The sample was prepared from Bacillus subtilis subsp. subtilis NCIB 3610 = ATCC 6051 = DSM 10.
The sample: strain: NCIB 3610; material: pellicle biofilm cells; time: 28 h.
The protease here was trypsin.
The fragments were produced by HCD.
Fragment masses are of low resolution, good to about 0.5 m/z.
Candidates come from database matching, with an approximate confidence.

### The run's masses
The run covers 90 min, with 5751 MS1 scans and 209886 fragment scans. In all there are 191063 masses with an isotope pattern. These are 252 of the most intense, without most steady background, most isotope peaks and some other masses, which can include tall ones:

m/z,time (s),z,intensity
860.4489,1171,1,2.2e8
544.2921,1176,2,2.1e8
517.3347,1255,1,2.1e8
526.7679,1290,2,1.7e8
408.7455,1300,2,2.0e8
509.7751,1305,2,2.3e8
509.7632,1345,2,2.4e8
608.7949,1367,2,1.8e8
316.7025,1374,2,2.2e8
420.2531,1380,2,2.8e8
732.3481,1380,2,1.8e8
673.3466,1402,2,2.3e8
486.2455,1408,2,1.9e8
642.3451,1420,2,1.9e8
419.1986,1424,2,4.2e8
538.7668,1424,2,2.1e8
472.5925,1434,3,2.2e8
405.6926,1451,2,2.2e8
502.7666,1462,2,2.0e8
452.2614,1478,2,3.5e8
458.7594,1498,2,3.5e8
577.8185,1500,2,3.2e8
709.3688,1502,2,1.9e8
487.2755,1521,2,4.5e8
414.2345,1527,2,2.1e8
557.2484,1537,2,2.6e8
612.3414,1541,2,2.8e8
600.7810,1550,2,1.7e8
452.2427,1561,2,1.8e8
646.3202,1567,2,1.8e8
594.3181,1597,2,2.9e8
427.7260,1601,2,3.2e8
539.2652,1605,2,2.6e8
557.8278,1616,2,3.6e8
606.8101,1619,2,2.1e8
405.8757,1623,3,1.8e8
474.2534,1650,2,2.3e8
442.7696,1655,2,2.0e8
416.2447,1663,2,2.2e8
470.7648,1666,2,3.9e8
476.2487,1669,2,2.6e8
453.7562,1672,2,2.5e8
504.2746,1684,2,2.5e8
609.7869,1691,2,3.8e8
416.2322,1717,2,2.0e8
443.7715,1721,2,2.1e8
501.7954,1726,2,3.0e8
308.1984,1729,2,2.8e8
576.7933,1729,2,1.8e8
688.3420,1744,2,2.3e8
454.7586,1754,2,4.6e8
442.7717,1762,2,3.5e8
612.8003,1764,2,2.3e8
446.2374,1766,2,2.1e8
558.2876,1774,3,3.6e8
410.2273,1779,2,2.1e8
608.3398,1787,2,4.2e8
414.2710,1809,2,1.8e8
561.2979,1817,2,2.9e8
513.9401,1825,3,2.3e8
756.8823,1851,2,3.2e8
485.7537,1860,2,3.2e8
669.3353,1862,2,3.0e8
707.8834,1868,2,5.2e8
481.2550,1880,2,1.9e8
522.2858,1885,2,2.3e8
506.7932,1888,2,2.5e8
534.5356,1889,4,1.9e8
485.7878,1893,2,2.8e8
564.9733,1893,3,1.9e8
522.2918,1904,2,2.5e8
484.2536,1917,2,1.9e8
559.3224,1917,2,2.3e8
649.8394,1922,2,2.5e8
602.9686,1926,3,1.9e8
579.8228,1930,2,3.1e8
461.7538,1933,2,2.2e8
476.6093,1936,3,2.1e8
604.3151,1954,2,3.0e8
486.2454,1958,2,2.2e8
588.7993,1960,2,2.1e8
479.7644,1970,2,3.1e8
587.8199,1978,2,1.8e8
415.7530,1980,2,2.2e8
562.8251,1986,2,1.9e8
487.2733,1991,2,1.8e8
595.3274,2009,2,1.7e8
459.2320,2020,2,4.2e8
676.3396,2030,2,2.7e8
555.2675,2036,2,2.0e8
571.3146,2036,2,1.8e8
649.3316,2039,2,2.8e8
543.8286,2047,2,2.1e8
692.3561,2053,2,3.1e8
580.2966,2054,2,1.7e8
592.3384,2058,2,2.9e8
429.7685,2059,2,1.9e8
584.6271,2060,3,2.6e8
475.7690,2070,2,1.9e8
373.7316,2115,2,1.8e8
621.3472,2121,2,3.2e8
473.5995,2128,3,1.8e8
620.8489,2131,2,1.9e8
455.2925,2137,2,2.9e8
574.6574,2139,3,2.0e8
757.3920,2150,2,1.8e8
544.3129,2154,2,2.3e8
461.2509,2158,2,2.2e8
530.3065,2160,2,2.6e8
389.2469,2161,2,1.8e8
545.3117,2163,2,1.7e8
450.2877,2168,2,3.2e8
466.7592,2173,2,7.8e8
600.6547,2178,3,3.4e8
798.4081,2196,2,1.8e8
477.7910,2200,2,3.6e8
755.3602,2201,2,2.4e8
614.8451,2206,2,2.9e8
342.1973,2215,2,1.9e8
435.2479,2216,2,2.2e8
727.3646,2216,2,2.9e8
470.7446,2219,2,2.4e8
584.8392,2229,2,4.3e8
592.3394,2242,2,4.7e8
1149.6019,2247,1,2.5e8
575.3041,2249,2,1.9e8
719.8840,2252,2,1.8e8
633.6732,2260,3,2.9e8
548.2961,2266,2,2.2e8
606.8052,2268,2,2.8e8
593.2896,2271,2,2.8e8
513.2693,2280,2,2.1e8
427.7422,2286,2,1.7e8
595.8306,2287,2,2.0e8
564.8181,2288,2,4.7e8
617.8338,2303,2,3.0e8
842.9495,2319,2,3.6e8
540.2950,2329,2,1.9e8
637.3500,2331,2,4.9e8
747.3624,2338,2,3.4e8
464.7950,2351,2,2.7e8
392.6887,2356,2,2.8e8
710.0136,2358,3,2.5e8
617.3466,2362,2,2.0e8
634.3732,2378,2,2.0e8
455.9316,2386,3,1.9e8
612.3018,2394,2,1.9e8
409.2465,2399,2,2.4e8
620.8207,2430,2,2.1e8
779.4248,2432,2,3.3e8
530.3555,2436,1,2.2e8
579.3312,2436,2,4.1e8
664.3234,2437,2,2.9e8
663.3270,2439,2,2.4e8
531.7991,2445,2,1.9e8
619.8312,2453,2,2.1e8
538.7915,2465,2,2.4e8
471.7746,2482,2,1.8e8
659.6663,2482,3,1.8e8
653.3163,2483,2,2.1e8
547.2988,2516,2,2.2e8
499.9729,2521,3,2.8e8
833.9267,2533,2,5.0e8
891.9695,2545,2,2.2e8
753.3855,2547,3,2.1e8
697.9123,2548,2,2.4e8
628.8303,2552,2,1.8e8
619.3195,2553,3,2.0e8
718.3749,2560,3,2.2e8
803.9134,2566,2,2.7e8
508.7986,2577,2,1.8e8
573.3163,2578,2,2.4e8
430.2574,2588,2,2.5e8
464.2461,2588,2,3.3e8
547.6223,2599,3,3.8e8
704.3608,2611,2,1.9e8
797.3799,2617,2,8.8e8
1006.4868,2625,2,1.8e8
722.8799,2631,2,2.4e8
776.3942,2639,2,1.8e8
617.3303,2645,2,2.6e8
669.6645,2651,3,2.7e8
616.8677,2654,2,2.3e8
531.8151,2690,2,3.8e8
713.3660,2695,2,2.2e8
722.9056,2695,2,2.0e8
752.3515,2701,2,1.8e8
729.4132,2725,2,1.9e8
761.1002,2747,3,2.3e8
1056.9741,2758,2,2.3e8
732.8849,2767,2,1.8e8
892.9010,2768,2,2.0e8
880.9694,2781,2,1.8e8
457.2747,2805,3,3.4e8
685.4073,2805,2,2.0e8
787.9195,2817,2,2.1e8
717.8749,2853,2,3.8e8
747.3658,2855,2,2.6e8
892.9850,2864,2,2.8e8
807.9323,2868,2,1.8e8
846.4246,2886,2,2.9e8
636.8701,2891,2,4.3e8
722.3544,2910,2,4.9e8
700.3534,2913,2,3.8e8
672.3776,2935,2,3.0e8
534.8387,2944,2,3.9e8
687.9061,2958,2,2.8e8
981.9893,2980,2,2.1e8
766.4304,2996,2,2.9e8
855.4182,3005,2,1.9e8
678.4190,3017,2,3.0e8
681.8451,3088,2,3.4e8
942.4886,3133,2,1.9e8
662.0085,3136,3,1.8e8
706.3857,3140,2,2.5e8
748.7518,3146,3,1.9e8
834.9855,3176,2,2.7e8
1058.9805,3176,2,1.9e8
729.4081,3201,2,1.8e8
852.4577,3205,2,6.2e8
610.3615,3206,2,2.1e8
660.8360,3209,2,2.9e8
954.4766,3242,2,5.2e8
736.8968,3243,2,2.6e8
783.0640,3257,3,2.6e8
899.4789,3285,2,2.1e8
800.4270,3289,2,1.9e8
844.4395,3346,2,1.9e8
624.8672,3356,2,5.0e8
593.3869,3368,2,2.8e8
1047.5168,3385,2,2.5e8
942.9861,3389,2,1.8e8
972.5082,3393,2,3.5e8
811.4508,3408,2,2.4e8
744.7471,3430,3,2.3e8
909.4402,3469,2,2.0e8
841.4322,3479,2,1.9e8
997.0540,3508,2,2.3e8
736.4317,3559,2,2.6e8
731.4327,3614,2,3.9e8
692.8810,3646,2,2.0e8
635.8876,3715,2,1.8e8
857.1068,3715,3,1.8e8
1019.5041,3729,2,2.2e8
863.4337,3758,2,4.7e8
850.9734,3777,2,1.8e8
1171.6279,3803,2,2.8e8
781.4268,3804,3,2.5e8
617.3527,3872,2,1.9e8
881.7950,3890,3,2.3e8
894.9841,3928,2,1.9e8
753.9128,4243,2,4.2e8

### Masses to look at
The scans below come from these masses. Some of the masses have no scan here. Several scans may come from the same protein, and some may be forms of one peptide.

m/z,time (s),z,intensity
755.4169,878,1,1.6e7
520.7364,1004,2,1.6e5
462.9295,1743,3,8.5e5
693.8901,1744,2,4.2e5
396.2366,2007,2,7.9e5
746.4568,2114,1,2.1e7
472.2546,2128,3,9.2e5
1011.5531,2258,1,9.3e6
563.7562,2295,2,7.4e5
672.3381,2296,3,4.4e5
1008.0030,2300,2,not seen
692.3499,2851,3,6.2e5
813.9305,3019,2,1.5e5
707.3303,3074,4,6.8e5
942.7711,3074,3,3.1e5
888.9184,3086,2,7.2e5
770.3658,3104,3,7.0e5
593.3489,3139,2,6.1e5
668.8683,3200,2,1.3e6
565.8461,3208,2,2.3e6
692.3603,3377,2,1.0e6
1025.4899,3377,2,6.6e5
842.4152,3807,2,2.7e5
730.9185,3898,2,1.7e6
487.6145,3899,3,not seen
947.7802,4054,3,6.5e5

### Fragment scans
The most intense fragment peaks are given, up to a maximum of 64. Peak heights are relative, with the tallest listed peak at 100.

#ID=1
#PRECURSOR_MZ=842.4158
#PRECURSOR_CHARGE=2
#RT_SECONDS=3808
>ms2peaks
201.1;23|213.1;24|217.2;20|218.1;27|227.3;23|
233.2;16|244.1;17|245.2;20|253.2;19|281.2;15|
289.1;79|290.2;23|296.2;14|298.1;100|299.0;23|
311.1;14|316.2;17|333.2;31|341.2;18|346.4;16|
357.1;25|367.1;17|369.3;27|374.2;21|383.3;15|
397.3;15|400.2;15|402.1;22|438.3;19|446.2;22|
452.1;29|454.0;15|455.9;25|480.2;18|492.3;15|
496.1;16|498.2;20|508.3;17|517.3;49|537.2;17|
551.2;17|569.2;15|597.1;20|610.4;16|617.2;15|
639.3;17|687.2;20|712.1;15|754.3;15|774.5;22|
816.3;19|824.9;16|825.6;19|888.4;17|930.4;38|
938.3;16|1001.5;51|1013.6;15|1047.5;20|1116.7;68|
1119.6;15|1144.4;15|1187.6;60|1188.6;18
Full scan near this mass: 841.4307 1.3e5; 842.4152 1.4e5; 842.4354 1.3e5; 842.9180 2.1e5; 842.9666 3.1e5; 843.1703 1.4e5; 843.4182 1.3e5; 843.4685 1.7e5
Top hit: GC[Carbamidomethyl]ALYFFDGGHILTL
Confidence: fairly confident
Fragment ions: 218.1 (b2), 233.2 (y2), 289.1 (b3), 346.4 (y3), 374.2 (a4), 402.1 (b4), 537.2 (a5), 825.6 (y8), 1119.6 (y10)

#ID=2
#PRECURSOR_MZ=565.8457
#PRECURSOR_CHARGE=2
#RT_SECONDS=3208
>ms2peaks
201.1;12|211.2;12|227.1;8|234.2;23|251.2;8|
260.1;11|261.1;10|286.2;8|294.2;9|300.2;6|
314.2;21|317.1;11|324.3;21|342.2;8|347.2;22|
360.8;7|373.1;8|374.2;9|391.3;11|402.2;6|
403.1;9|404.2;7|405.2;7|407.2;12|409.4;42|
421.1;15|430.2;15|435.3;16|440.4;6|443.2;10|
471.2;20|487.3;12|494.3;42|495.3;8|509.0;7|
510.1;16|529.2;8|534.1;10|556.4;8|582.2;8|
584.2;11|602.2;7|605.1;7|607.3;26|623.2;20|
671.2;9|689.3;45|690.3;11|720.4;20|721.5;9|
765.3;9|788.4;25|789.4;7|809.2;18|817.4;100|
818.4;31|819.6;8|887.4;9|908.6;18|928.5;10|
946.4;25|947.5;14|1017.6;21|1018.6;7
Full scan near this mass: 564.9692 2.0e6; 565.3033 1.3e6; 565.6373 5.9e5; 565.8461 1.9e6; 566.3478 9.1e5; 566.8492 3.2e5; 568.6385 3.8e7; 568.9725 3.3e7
Top hit: LAEPLLFLSK
Confidence: confident
Fragment ions: 234.2 (y2), 286.2 (a3), 314.2 (b3), 347.2 (y3), 360.8 (y6^2), 409.4 (y7^2), 494.3 (y4), 495.3 (y4 isotope), 607.3 (y5), 720.4 (y6), 721.5 (y6 isotope), 817.4 (y7), 818.4 (y7 isotope), 928.5 (y8-18), 946.4 (y8), 947.5 (y8 isotope), 1017.6 (y9), 1018.6 (y9 isotope)

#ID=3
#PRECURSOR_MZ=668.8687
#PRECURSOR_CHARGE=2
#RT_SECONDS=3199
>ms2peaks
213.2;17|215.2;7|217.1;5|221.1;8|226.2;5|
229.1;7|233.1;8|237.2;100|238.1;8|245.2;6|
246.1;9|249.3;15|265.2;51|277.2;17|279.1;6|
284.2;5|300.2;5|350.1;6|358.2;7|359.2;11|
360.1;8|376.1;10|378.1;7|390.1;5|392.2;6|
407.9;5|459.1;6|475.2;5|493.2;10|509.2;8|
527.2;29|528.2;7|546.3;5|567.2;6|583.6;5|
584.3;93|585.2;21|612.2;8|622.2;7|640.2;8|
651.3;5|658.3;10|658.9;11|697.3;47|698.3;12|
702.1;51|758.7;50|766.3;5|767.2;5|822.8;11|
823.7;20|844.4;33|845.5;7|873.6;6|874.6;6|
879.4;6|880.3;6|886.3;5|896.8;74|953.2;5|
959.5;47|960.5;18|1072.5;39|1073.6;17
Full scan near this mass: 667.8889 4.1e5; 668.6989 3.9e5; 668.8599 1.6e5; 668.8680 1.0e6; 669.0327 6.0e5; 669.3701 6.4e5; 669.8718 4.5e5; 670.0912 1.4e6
Top hit: TYLDFIGPALAR
Confidence: confident
Fragment ions: 229.1 (y2-17), 237.2 (a2), 246.1 (y2), 265.2 (b2), 350.1 (a3), 359.2 (y3), 378.1 (b3), 475.2 (b4-18), 493.2 (b4), 509.2 (y5-18), 527.2 (y5), 528.2 (y5 isotope), 567.2 (y6-17), 584.3 (y6), 585.2 (y6 isotope), 612.2 (a5), 622.2 (b5-18), 640.2 (b5), 697.3 (y7), 698.3 (y7 isotope), 844.4 (y8), 845.5 (y8 isotope), 879.4 (a8), 959.5 (y9), 960.5 (y9 isotope), 1072.5 (y10), 1073.6 (y10 isotope)

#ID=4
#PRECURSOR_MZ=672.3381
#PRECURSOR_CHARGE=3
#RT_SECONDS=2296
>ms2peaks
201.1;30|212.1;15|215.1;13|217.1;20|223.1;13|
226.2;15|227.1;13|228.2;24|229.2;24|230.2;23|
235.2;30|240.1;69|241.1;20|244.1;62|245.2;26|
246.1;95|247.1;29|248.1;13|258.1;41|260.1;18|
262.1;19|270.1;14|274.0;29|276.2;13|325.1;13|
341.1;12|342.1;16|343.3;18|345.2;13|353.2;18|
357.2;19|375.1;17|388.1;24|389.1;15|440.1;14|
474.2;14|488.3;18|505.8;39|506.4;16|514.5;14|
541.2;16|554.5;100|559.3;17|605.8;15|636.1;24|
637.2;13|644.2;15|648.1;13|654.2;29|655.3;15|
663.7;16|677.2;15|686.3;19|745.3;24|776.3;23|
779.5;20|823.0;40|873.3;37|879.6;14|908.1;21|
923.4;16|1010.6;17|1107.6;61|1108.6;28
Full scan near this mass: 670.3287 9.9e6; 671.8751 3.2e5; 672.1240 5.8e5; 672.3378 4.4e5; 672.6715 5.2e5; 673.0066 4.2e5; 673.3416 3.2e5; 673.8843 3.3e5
Top hit: EQLSWTYPHQEVTQIR
Confidence: confident
Fragment ions: 240.1 (b2-18), 258.1 (b2), 270.1 (y2-18), 353.2 (b3-18), 440.1 (b4-18), 505.8 (y8^2), 554.5 (y9^2), 636.1 (y10^2 or b10^2), 644.2 (b5), 686.3 (y11^2), 745.3 (y6 or b6), 779.5 (y12^2), 823.0 (y13^2), 873.3 (y7), 879.6 (y14^2), 1010.6 (y8), 1107.6 (y9), 1108.6 (y9 isotope)

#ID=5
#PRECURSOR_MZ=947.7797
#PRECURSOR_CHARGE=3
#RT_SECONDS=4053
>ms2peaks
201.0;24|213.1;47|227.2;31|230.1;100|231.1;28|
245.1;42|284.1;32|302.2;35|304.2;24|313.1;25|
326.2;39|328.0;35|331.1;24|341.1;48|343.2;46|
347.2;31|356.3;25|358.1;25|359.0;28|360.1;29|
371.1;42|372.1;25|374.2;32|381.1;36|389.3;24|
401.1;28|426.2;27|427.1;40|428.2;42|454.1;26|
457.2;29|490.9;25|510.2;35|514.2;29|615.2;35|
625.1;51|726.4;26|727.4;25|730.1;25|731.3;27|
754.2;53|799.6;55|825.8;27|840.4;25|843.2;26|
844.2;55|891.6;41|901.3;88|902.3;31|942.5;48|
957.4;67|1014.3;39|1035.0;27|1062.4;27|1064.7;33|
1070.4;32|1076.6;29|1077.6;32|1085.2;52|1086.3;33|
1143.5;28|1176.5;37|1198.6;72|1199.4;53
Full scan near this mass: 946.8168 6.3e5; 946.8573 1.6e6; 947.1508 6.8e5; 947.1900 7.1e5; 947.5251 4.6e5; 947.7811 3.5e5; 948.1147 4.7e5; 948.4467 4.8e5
Top hit: IADQTEGELIGDEVLDELFEDEYAK
Confidence: tentative
Competing matches: IADQTEGELLGDEVLDELFEDEYAK, tentative
The I/L forms fit the peaks equally well.
Fragment ions, assuming the first: 201.0 (y2-17), 313.1 (y5^2), 358.1 (b7^2), 381.1 (y3), 428.2 (b4), 510.2 (y4), 625.1 (y5), 754.2 (y6), 844.2 (b8), 901.3 (y7), 902.3 (y7 isotope), 957.4 (b9), 1014.3 (y8), 1070.4 (b10), 1143.5 (y9)

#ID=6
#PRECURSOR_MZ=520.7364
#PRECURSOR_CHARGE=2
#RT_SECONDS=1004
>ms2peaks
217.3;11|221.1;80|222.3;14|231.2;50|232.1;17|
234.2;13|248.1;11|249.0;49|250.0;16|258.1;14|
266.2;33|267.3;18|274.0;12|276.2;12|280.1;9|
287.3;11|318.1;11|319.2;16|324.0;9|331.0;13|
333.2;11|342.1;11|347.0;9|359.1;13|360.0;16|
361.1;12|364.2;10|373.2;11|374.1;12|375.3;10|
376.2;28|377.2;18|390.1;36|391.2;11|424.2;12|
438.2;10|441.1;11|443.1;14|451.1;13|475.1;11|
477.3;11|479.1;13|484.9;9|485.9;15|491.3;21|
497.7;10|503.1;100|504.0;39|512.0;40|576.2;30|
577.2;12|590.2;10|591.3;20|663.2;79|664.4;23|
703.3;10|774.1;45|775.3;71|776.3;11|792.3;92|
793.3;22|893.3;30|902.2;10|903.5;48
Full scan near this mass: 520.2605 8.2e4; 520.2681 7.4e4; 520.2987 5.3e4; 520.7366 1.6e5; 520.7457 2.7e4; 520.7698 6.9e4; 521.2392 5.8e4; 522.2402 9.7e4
Top hit: FTESGEGTGR
Confidence: confident
Fragment ions: 221.1 (a2), 232.1 (y2), 249.0 (b2), 333.2 (y3), 360.0 (b3-18), 390.1 (y4), 391.2 (y4 isotope), 512.0 (precursor-18^2), 576.2 (y6), 577.2 (y6 isotope), 663.2 (y7), 664.4 (y7 isotope), 792.3 (y8), 793.3 (y8 isotope), 893.3 (y9)

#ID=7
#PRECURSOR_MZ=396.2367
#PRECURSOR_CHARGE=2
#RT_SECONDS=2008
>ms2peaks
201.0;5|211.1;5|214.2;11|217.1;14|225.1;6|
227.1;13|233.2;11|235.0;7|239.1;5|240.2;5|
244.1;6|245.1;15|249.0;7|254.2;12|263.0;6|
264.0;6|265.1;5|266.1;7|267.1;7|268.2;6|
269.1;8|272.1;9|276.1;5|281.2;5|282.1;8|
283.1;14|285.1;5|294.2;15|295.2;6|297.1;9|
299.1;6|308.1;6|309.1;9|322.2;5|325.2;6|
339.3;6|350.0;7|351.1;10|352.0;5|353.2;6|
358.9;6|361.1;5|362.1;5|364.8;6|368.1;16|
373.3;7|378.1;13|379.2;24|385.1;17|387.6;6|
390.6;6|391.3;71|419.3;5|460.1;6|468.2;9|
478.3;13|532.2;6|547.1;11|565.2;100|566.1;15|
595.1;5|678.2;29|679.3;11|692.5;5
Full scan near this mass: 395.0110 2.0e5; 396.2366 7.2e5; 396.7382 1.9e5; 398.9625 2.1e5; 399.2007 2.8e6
Top hit: LISSPFK
Confidence: fairly confident
Fragment ions: 227.1 (b2), 276.1 (y2-18), 283.1 (y5^2), 294.2 (y2), 391.3 (y3), 478.3 (y4), 565.2 (y5), 566.1 (y5 isotope), 678.2 (y6), 679.3 (y6 isotope)

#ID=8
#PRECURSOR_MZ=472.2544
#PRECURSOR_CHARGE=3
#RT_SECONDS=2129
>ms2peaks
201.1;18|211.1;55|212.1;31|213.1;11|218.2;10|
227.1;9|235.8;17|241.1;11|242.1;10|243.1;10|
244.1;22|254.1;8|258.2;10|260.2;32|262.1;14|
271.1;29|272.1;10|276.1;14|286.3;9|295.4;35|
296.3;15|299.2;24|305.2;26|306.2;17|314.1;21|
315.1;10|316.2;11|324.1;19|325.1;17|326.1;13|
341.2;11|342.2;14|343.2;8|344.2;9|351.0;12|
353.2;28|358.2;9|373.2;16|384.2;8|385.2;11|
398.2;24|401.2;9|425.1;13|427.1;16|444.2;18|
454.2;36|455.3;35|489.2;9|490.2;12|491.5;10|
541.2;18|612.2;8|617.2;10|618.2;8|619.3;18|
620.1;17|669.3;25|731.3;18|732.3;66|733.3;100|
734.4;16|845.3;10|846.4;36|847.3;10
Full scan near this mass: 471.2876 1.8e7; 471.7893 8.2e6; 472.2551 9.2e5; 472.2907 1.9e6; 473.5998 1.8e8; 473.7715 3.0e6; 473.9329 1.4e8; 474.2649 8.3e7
Top hit: FQHGFEGAAPILK
Confidence: fairly confident
Fragment ions: 235.8 (b4^2 or y4^2), 260.2 (y2), 276.1 (b2), 373.2 (y3), 385.2 (a3), 541.2 (y5), 612.2 (y6), 617.2 (b5), 669.3 (y7)

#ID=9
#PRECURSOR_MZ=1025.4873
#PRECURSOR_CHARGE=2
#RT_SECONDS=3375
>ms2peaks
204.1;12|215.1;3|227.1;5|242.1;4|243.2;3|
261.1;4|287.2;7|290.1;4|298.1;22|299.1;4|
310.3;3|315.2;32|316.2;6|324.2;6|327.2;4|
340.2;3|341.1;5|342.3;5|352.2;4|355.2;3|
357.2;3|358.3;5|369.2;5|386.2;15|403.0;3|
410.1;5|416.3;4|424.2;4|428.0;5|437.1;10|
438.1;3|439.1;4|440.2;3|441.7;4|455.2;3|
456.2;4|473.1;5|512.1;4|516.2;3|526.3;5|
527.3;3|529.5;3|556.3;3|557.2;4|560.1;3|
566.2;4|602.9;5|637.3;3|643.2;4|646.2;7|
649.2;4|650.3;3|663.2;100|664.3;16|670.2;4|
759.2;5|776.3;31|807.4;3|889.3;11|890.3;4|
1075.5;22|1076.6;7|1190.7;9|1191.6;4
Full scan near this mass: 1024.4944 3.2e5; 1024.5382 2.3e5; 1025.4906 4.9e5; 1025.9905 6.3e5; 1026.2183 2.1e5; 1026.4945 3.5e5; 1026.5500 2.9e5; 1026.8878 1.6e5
Top hit: WQASASQTDWLLPEFDR
Confidence: confident
Fragment ions: 287.2 (a2), 290.1 (y2), 298.1 (b2-17), 315.2 (b2), 369.2 (b3-17), 386.2 (b3), 437.1 (y3), 438.1 (y3 isotope), 455.2 (b4-18), 456.2 (b4-17), 473.1 (b4), 516.2 (a5), 526.3 (b5-18), 566.2 (y4), 663.2 (y5), 664.3 (y5 isotope), 759.2 (b7), 776.3 (y6), 889.3 (y7), 890.3 (y7 isotope), 1075.5 (y8), 1076.6 (y8 isotope), 1190.7 (y9), 1191.6 (y9 isotope)

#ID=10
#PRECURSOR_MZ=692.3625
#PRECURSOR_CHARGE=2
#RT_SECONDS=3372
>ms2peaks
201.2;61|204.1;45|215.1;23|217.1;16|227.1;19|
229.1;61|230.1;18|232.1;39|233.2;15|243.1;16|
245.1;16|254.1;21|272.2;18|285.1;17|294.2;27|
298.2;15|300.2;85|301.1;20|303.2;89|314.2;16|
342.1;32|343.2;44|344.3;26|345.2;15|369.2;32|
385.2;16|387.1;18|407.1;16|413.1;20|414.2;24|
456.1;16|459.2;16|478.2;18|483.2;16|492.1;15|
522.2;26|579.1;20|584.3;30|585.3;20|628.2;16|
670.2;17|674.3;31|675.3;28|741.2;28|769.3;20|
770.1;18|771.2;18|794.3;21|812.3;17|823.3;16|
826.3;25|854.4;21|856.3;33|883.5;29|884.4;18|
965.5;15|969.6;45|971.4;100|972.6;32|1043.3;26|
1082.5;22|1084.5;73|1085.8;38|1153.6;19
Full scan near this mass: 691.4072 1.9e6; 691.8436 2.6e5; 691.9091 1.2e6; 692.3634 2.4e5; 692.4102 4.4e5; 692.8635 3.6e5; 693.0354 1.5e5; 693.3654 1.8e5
Top hit: ADILDSTNFLFK
Confidence: confident
Fragment ions: 272.2 (a3), 294.2 (y2), 300.2 (b3), 385.2 (a4 or y6^2), 407.1 (y3), 413.1 (b4), 769.3 (y6), 812.3 (b8-18), 856.3 (y7), 971.4 (y8), 972.6 (y8 isotope), 1084.5 (y9)

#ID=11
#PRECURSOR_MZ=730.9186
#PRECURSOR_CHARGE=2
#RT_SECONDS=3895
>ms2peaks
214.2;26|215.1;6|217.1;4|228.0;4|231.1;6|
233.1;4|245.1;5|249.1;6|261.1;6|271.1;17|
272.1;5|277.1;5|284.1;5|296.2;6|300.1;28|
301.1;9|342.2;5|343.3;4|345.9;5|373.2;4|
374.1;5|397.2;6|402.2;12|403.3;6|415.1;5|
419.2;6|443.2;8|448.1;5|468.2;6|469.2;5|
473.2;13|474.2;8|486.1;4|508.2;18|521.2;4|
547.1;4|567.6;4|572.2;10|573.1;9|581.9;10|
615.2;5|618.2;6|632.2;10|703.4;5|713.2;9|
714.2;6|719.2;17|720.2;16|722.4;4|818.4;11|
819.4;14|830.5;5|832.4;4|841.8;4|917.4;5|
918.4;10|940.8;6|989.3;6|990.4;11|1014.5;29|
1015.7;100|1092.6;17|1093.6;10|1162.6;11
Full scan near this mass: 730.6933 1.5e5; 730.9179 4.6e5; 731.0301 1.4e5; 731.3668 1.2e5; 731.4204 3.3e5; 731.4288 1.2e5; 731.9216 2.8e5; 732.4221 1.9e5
Top hit: GLEFPVVFVAGLGR
Confidence: confident
Fragment ions: 300.1 (b3), 402.2 (y4), 419.2 (a4), 473.2 (y5), 508.2 (y10^2), 572.2 (y6), 615.2 (a6), 719.2 (y7), 818.4 (y8), 917.4 (y9), 1014.5 (y10)

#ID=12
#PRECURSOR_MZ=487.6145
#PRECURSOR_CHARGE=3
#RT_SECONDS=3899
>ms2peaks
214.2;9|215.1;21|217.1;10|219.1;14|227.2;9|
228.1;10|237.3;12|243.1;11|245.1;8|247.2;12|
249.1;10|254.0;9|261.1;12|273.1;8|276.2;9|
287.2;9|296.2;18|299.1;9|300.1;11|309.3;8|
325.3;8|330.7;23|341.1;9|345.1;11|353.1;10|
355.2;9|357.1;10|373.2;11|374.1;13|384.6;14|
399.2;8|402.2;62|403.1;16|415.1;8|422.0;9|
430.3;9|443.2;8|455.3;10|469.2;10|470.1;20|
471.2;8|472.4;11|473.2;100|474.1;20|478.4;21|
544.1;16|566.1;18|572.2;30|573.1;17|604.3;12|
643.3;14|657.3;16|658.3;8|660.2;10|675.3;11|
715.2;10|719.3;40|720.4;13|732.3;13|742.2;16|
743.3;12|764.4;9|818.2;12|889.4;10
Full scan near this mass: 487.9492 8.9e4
The same neutral mass as scan 11, in a different charge state and at about the same time. The peaks in common include scan 11's b3, y4, y5, y6 and y7.
Top hit: GLEFPVVFVAGLGR
Confidence: confident
Fragment ions: 215.1 (y2-17), 300.1 (b3), 345.1 (y3), 402.2 (y4), 403.1 (y4 isotope), 473.2 (y5), 474.1 (y5 isotope), 544.1 (b5), 572.2 (y6), 643.3 (b6), 719.3 (y7), 720.4 (y7 isotope), 889.4 (b8)

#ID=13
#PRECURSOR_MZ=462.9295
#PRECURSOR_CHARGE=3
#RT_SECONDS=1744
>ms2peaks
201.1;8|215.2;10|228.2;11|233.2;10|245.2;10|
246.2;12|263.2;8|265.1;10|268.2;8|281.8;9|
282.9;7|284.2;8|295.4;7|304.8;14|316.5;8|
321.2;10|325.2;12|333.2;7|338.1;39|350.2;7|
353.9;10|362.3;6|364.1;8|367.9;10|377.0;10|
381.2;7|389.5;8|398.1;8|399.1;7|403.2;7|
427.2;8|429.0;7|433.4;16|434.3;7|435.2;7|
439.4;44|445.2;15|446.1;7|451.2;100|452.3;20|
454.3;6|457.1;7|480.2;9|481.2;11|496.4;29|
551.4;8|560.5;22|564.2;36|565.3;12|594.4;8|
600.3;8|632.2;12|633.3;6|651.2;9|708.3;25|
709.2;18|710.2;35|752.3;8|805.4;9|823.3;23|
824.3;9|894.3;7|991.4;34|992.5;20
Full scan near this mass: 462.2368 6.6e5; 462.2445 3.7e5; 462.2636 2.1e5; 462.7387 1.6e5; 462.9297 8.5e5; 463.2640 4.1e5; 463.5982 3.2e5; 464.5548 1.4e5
Top hit: APVKPADGSILYR
Confidence: confident
Fragment ions: 268.2 (b3), 338.1 (y2), 439.4 (y12^3), 451.2 (y3), 452.3 (y3 isotope), 496.4 (y9^2), 551.4 (y10-18^2), 560.5 (y10^2), 564.2 (y4 or b6), 651.2 (y5), 708.3 (y6), 805.4 (b9-18 or y7-18), 823.3 (y7 or b9), 894.3 (y8), 991.4 (y9), 992.5 (y9 isotope)

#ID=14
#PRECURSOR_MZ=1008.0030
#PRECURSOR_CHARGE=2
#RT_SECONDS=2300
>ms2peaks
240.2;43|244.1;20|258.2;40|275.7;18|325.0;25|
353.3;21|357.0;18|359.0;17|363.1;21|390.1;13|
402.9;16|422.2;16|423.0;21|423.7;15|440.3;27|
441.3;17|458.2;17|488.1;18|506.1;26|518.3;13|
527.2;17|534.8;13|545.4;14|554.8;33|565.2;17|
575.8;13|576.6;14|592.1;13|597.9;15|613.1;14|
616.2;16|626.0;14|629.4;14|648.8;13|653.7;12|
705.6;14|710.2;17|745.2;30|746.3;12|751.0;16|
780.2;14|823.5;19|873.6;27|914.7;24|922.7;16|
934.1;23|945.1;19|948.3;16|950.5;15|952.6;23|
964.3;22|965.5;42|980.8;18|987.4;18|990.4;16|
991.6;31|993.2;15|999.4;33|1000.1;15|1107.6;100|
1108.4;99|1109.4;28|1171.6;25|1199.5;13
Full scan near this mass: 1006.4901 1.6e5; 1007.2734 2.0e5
The same neutral mass as scan 4, at another charge and at about the same time. The peaks in common include that scan's b2, y7 and y9.
Top hit: EQLSWTYPHQEVTQIR
Confidence: fairly confident
Fragment ions: 240.2 (b2-18), 258.2 (b2), 353.3 (b3-18), 440.3 (b4-18), 458.2 (b4), 616.2 (y5 or a5), 745.2 (b6 or y6), 873.6 (y7), 987.4 (b8-18), 999.4 (precursor-18^2), 1107.6 (y9)

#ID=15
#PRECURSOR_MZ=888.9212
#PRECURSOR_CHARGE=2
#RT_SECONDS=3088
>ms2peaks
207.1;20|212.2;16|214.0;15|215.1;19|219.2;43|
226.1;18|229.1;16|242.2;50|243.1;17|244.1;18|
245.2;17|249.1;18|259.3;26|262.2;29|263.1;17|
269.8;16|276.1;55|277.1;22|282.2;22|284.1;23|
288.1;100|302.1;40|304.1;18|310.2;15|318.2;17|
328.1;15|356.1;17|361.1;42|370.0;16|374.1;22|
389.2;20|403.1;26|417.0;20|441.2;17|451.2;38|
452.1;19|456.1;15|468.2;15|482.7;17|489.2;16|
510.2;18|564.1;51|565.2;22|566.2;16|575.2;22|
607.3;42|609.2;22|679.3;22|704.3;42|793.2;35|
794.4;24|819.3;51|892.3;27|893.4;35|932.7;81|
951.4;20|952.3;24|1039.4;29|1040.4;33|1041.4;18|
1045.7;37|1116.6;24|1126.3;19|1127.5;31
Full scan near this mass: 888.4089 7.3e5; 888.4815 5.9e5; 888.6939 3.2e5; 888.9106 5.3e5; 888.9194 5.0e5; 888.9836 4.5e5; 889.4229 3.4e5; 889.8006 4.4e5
Top hit: GDEFDPALLDEATDLR
Confidence: confident
Fragment ions: 284.1 (b3-18), 288.1 (y2), 302.1 (b3), 403.1 (y3), 564.1 (b5), 565.2 (b5 isotope), 575.2 (y5), 607.3 (y11^2), 704.3 (y6), 819.3 (y7), 932.7 (y8), 1045.7 (y9), 1116.6 (y10)

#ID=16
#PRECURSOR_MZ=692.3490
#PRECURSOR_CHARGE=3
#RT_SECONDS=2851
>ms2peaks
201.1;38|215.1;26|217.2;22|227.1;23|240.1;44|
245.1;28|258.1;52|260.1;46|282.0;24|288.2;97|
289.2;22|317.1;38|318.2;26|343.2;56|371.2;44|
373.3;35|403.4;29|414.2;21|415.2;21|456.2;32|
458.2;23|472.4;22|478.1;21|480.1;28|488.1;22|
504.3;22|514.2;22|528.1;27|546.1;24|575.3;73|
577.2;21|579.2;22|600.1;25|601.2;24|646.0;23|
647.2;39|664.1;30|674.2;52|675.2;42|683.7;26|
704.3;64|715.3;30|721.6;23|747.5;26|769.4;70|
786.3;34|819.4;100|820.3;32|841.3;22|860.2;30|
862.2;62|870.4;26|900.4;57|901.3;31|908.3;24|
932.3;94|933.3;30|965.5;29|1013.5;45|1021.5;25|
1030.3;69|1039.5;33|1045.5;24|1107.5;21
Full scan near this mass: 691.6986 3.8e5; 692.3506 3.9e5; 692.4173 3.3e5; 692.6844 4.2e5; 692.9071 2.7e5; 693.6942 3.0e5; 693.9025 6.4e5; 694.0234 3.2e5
Relative to scan 15, the neutral mass is about 298.20 Da heavier. Recurring here: that scan's y2, y5, y6, y7, y8 and y9. Moved by the same mass: scan 15's b3 to 600.1 (b6 here), b5 to 862.2 (b8 here).
Top hit: AVKGDEFDPALLDEATDLR
Confidence: confident
Fragment ions: 282.0 (b3-17), 288.2 (y2), 480.1 (b9^2), 504.3 (y4), 575.3 (y5), 600.1 (b6), 704.3 (y6), 747.5 (b7), 786.3 (b15^2), 819.4 (y7), 820.3 (y7 isotope), 860.2 (y15^2), 862.2 (b8), 932.3 (y8), 933.3 (y8 isotope), 1030.3 (b10), 1045.5 (y9)

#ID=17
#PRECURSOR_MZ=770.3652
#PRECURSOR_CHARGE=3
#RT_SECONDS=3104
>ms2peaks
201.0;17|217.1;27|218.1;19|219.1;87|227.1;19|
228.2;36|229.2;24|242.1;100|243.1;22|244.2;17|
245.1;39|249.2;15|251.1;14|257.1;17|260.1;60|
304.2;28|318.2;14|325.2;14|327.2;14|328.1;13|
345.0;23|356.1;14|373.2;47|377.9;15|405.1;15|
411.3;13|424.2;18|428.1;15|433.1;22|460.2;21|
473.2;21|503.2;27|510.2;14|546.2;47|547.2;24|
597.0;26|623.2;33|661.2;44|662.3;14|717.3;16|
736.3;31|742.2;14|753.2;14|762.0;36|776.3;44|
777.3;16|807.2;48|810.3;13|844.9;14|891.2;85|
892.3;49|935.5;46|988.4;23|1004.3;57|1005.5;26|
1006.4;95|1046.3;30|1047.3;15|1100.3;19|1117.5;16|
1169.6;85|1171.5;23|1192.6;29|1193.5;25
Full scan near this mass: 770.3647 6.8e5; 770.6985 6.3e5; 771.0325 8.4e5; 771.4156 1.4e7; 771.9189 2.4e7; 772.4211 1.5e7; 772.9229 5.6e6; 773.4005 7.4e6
Top hit: FAVQMIHSYDLLDDDLEER
Confidence: confident
Fragment ions: 201.0 (b2-18), 217.1 (y3^2), 219.1 (b2), 304.2 (y2), 318.2 (b3), 428.1 (b4-18), 433.1 (y3), 546.2 (y4), 597.0 (b10^2), 661.2 (y5), 662.3 (y5 isotope), 742.2 (y12^2), 776.3 (y6), 777.3 (y6 isotope), 810.3 (y13^2 or b7-17), 891.2 (y7), 892.3 (y7 isotope), 1004.3 (y8), 1005.5 (y8 isotope), 1046.3 (y17^2), 1117.5 (y9), 1192.6 (b10), 1193.5 (b10 isotope)

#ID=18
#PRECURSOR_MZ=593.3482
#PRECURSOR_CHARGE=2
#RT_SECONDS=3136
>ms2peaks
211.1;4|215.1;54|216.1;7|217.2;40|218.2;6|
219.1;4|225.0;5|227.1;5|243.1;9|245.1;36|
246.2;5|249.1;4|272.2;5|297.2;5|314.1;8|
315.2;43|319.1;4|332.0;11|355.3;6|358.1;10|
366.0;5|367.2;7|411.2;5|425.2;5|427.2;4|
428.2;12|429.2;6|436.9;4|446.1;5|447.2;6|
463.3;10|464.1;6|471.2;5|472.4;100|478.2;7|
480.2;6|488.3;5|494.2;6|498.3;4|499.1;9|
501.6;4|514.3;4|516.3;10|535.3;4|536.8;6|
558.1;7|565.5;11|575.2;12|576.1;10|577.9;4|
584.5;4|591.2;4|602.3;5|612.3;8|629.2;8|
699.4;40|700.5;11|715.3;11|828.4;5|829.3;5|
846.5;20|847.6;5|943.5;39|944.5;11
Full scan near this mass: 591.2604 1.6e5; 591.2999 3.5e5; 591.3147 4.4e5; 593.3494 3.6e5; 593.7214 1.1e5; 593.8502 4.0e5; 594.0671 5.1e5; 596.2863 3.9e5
Top hit: EIPFSLALPAK
Confidence: confident
Fragment ions: 215.1 (a2), 225.0 (b2-18), 243.1 (b2), 297.2 (y3-18), 315.2 (y3), 411.2 (y4-17), 428.2 (y4), 463.3 (y9-18^2), 472.4 (y9^2), 499.1 (y5), 612.3 (y6), 699.4 (y7), 700.5 (y7 isotope), 828.4 (y8-18), 846.5 (y8), 847.6 (y8 isotope), 943.5 (y9), 944.5 (y9 isotope)

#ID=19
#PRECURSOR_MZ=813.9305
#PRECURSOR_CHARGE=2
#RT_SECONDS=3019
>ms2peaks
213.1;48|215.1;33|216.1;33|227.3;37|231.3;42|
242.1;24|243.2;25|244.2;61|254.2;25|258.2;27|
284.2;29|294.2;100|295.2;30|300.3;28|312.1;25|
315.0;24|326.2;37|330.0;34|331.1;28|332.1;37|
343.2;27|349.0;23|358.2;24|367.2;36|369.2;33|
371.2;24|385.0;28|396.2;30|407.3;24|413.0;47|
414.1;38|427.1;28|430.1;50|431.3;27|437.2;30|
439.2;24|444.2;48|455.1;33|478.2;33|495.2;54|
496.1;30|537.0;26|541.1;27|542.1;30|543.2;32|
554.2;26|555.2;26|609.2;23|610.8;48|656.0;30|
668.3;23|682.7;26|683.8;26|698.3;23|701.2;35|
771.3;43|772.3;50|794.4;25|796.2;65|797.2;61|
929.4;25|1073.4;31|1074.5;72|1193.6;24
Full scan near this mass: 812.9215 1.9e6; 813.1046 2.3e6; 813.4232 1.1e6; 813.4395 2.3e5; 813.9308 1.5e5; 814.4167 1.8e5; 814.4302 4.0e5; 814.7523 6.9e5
Compared with scan 10, this peptide measures about 243.14 Da heavier. The peaks in common include scan 10's y2 and y3. Moved by the same mass: that scan's b3 to 543.2 (b5 here).
Top hit: SRADILDSTNFLFK
Confidence: confident
Fragment ions: 244.2 (b2), 294.2 (y2), 315.0 (b3), 407.3 (y3), 430.1 (b4), 543.2 (b5), 554.2 (y4), 668.3 (y5), 771.3 (b7), 1073.4 (b10)

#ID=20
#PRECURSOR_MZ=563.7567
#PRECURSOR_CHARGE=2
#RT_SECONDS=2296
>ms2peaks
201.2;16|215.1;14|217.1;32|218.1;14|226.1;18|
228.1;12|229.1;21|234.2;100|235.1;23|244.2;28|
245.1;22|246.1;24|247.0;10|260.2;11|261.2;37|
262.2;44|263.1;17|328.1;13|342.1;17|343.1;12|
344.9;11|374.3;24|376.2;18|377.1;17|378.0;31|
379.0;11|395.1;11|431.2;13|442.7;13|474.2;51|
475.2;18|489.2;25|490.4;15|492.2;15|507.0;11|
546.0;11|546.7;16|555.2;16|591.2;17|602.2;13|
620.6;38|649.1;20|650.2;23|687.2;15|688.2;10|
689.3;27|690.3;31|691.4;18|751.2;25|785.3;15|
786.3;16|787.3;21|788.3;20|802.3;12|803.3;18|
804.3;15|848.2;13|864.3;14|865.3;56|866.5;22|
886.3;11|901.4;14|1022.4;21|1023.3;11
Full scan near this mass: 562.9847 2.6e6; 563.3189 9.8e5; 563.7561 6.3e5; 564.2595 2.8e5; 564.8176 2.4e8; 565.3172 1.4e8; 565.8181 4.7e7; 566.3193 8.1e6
Top hit: NFNMMDLNK
Confidence: confident
Fragment ions: 234.2 (a2), 244.2 (b2-18 or y2-17), 261.2 (y2), 262.2 (b2), 374.3 (y3), 376.2 (b3), 489.2 (y4 or b4-18), 507.0 (b4 or y8^2), 620.6 (y5), 751.2 (y6), 865.3 (y7)

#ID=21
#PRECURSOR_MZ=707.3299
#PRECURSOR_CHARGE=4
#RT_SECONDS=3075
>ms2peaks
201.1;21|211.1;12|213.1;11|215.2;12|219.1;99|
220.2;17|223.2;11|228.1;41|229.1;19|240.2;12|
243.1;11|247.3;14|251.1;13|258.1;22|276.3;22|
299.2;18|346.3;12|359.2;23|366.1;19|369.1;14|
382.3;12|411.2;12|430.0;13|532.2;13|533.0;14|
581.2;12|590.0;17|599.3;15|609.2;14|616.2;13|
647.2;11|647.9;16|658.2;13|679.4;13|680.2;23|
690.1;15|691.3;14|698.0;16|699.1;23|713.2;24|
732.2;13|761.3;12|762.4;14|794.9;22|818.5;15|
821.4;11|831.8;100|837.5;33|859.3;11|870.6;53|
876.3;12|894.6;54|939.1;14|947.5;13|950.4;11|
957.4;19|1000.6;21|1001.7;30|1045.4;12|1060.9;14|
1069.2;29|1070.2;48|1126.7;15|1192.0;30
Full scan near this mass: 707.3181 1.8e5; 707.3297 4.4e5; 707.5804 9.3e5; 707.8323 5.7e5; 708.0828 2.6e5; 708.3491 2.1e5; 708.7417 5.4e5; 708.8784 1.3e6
Against scan 17, the neutral mass is about 517.22 Da heavier. The peaks in common include that scan's b2. Moved by the same mass, divided by the ion's charge: that scan's y2 to 821.4 (y6 here), y3 to 950.4 (y7 here), y12^2 to 1000.6 (y16^2 here).
Top hit: FAVQMIHSYDLLDDDLEERMEEK
Confidence: confident
Fragment ions: 201.1 (b2-18), 219.1 (b2), 258.1 (y2-18), 276.3 (y2), 411.2 (y6^2), 713.2 (y17^3), 761.3 (y12^2), 821.4 (y6), 837.5 (y20^3), 894.6 (b22^3), 939.1 (b16^2), 950.4 (y7), 1000.6 (y16^2), 1069.2 (y17^2)

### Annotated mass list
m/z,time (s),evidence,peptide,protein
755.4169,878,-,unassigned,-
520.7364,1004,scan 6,FTESGEGTGR,addA
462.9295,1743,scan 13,APVKPADGSILYR,addA
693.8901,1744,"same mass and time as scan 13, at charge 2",APVKPADGSILYR,addA
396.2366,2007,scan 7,LISSPFK,addA
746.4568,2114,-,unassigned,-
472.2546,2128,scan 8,FQHGFEGAAPILK,addA
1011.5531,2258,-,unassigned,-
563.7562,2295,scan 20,NFNMMDLNK,addA
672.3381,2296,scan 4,EQLSWTYPHQEVTQIR,addA
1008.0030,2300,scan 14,EQLSWTYPHQEVTQIR,addA
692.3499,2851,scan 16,AVKGDEFDPALLDEATDLR,addA
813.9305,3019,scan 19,SRADILDSTNFLFK,addA
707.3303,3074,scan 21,FAVQMIHSYDLLDDDLEERMEEK,addA
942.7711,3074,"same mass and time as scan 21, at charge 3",FAVQMIHSYDLLDDDLEERMEEK,addA
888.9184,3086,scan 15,GDEFDPALLDEATDLR,addA
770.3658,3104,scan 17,FAVQMIHSYDLLDDDLEER,addA
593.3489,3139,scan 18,EIPFSLALPAK,addA
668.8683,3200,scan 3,TYLDFIGPALAR,addA
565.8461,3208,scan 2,LAEPLLFLSK,addA
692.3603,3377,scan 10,ADILDSTNFLFK,addA
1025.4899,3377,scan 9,WQASASQTDWLLPEFDR,addA
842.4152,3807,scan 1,GC[Carbamidomethyl]ALYFFDGGHILTL,addA
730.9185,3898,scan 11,GLEFPVVFVAGLGR,addA
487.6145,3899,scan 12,GLEFPVVFVAGLGR,addA
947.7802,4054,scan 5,IADQTEGELIGDEVLDELFEDEYAK (I or L uncertain),addA

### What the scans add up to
- Scans 1, 2, 3, 4, 5, 6, 7, 8, 9, 10, 11, 12, 13, 14, 15, 16, 17, 18, 19, 20 and 21: 19 peptides of ATP-dependent helicase/nuclease subunit A (addA, P23478). These scans cover residues 132-156, 291-309, 448-457, 461-470, 480-493, 562-568, 798-820, 894-910, 915-926, 949-971, 996-1011, 1033-1045, 1129-1139, 1182-1194 and 1218-1232 of its 1232 residues.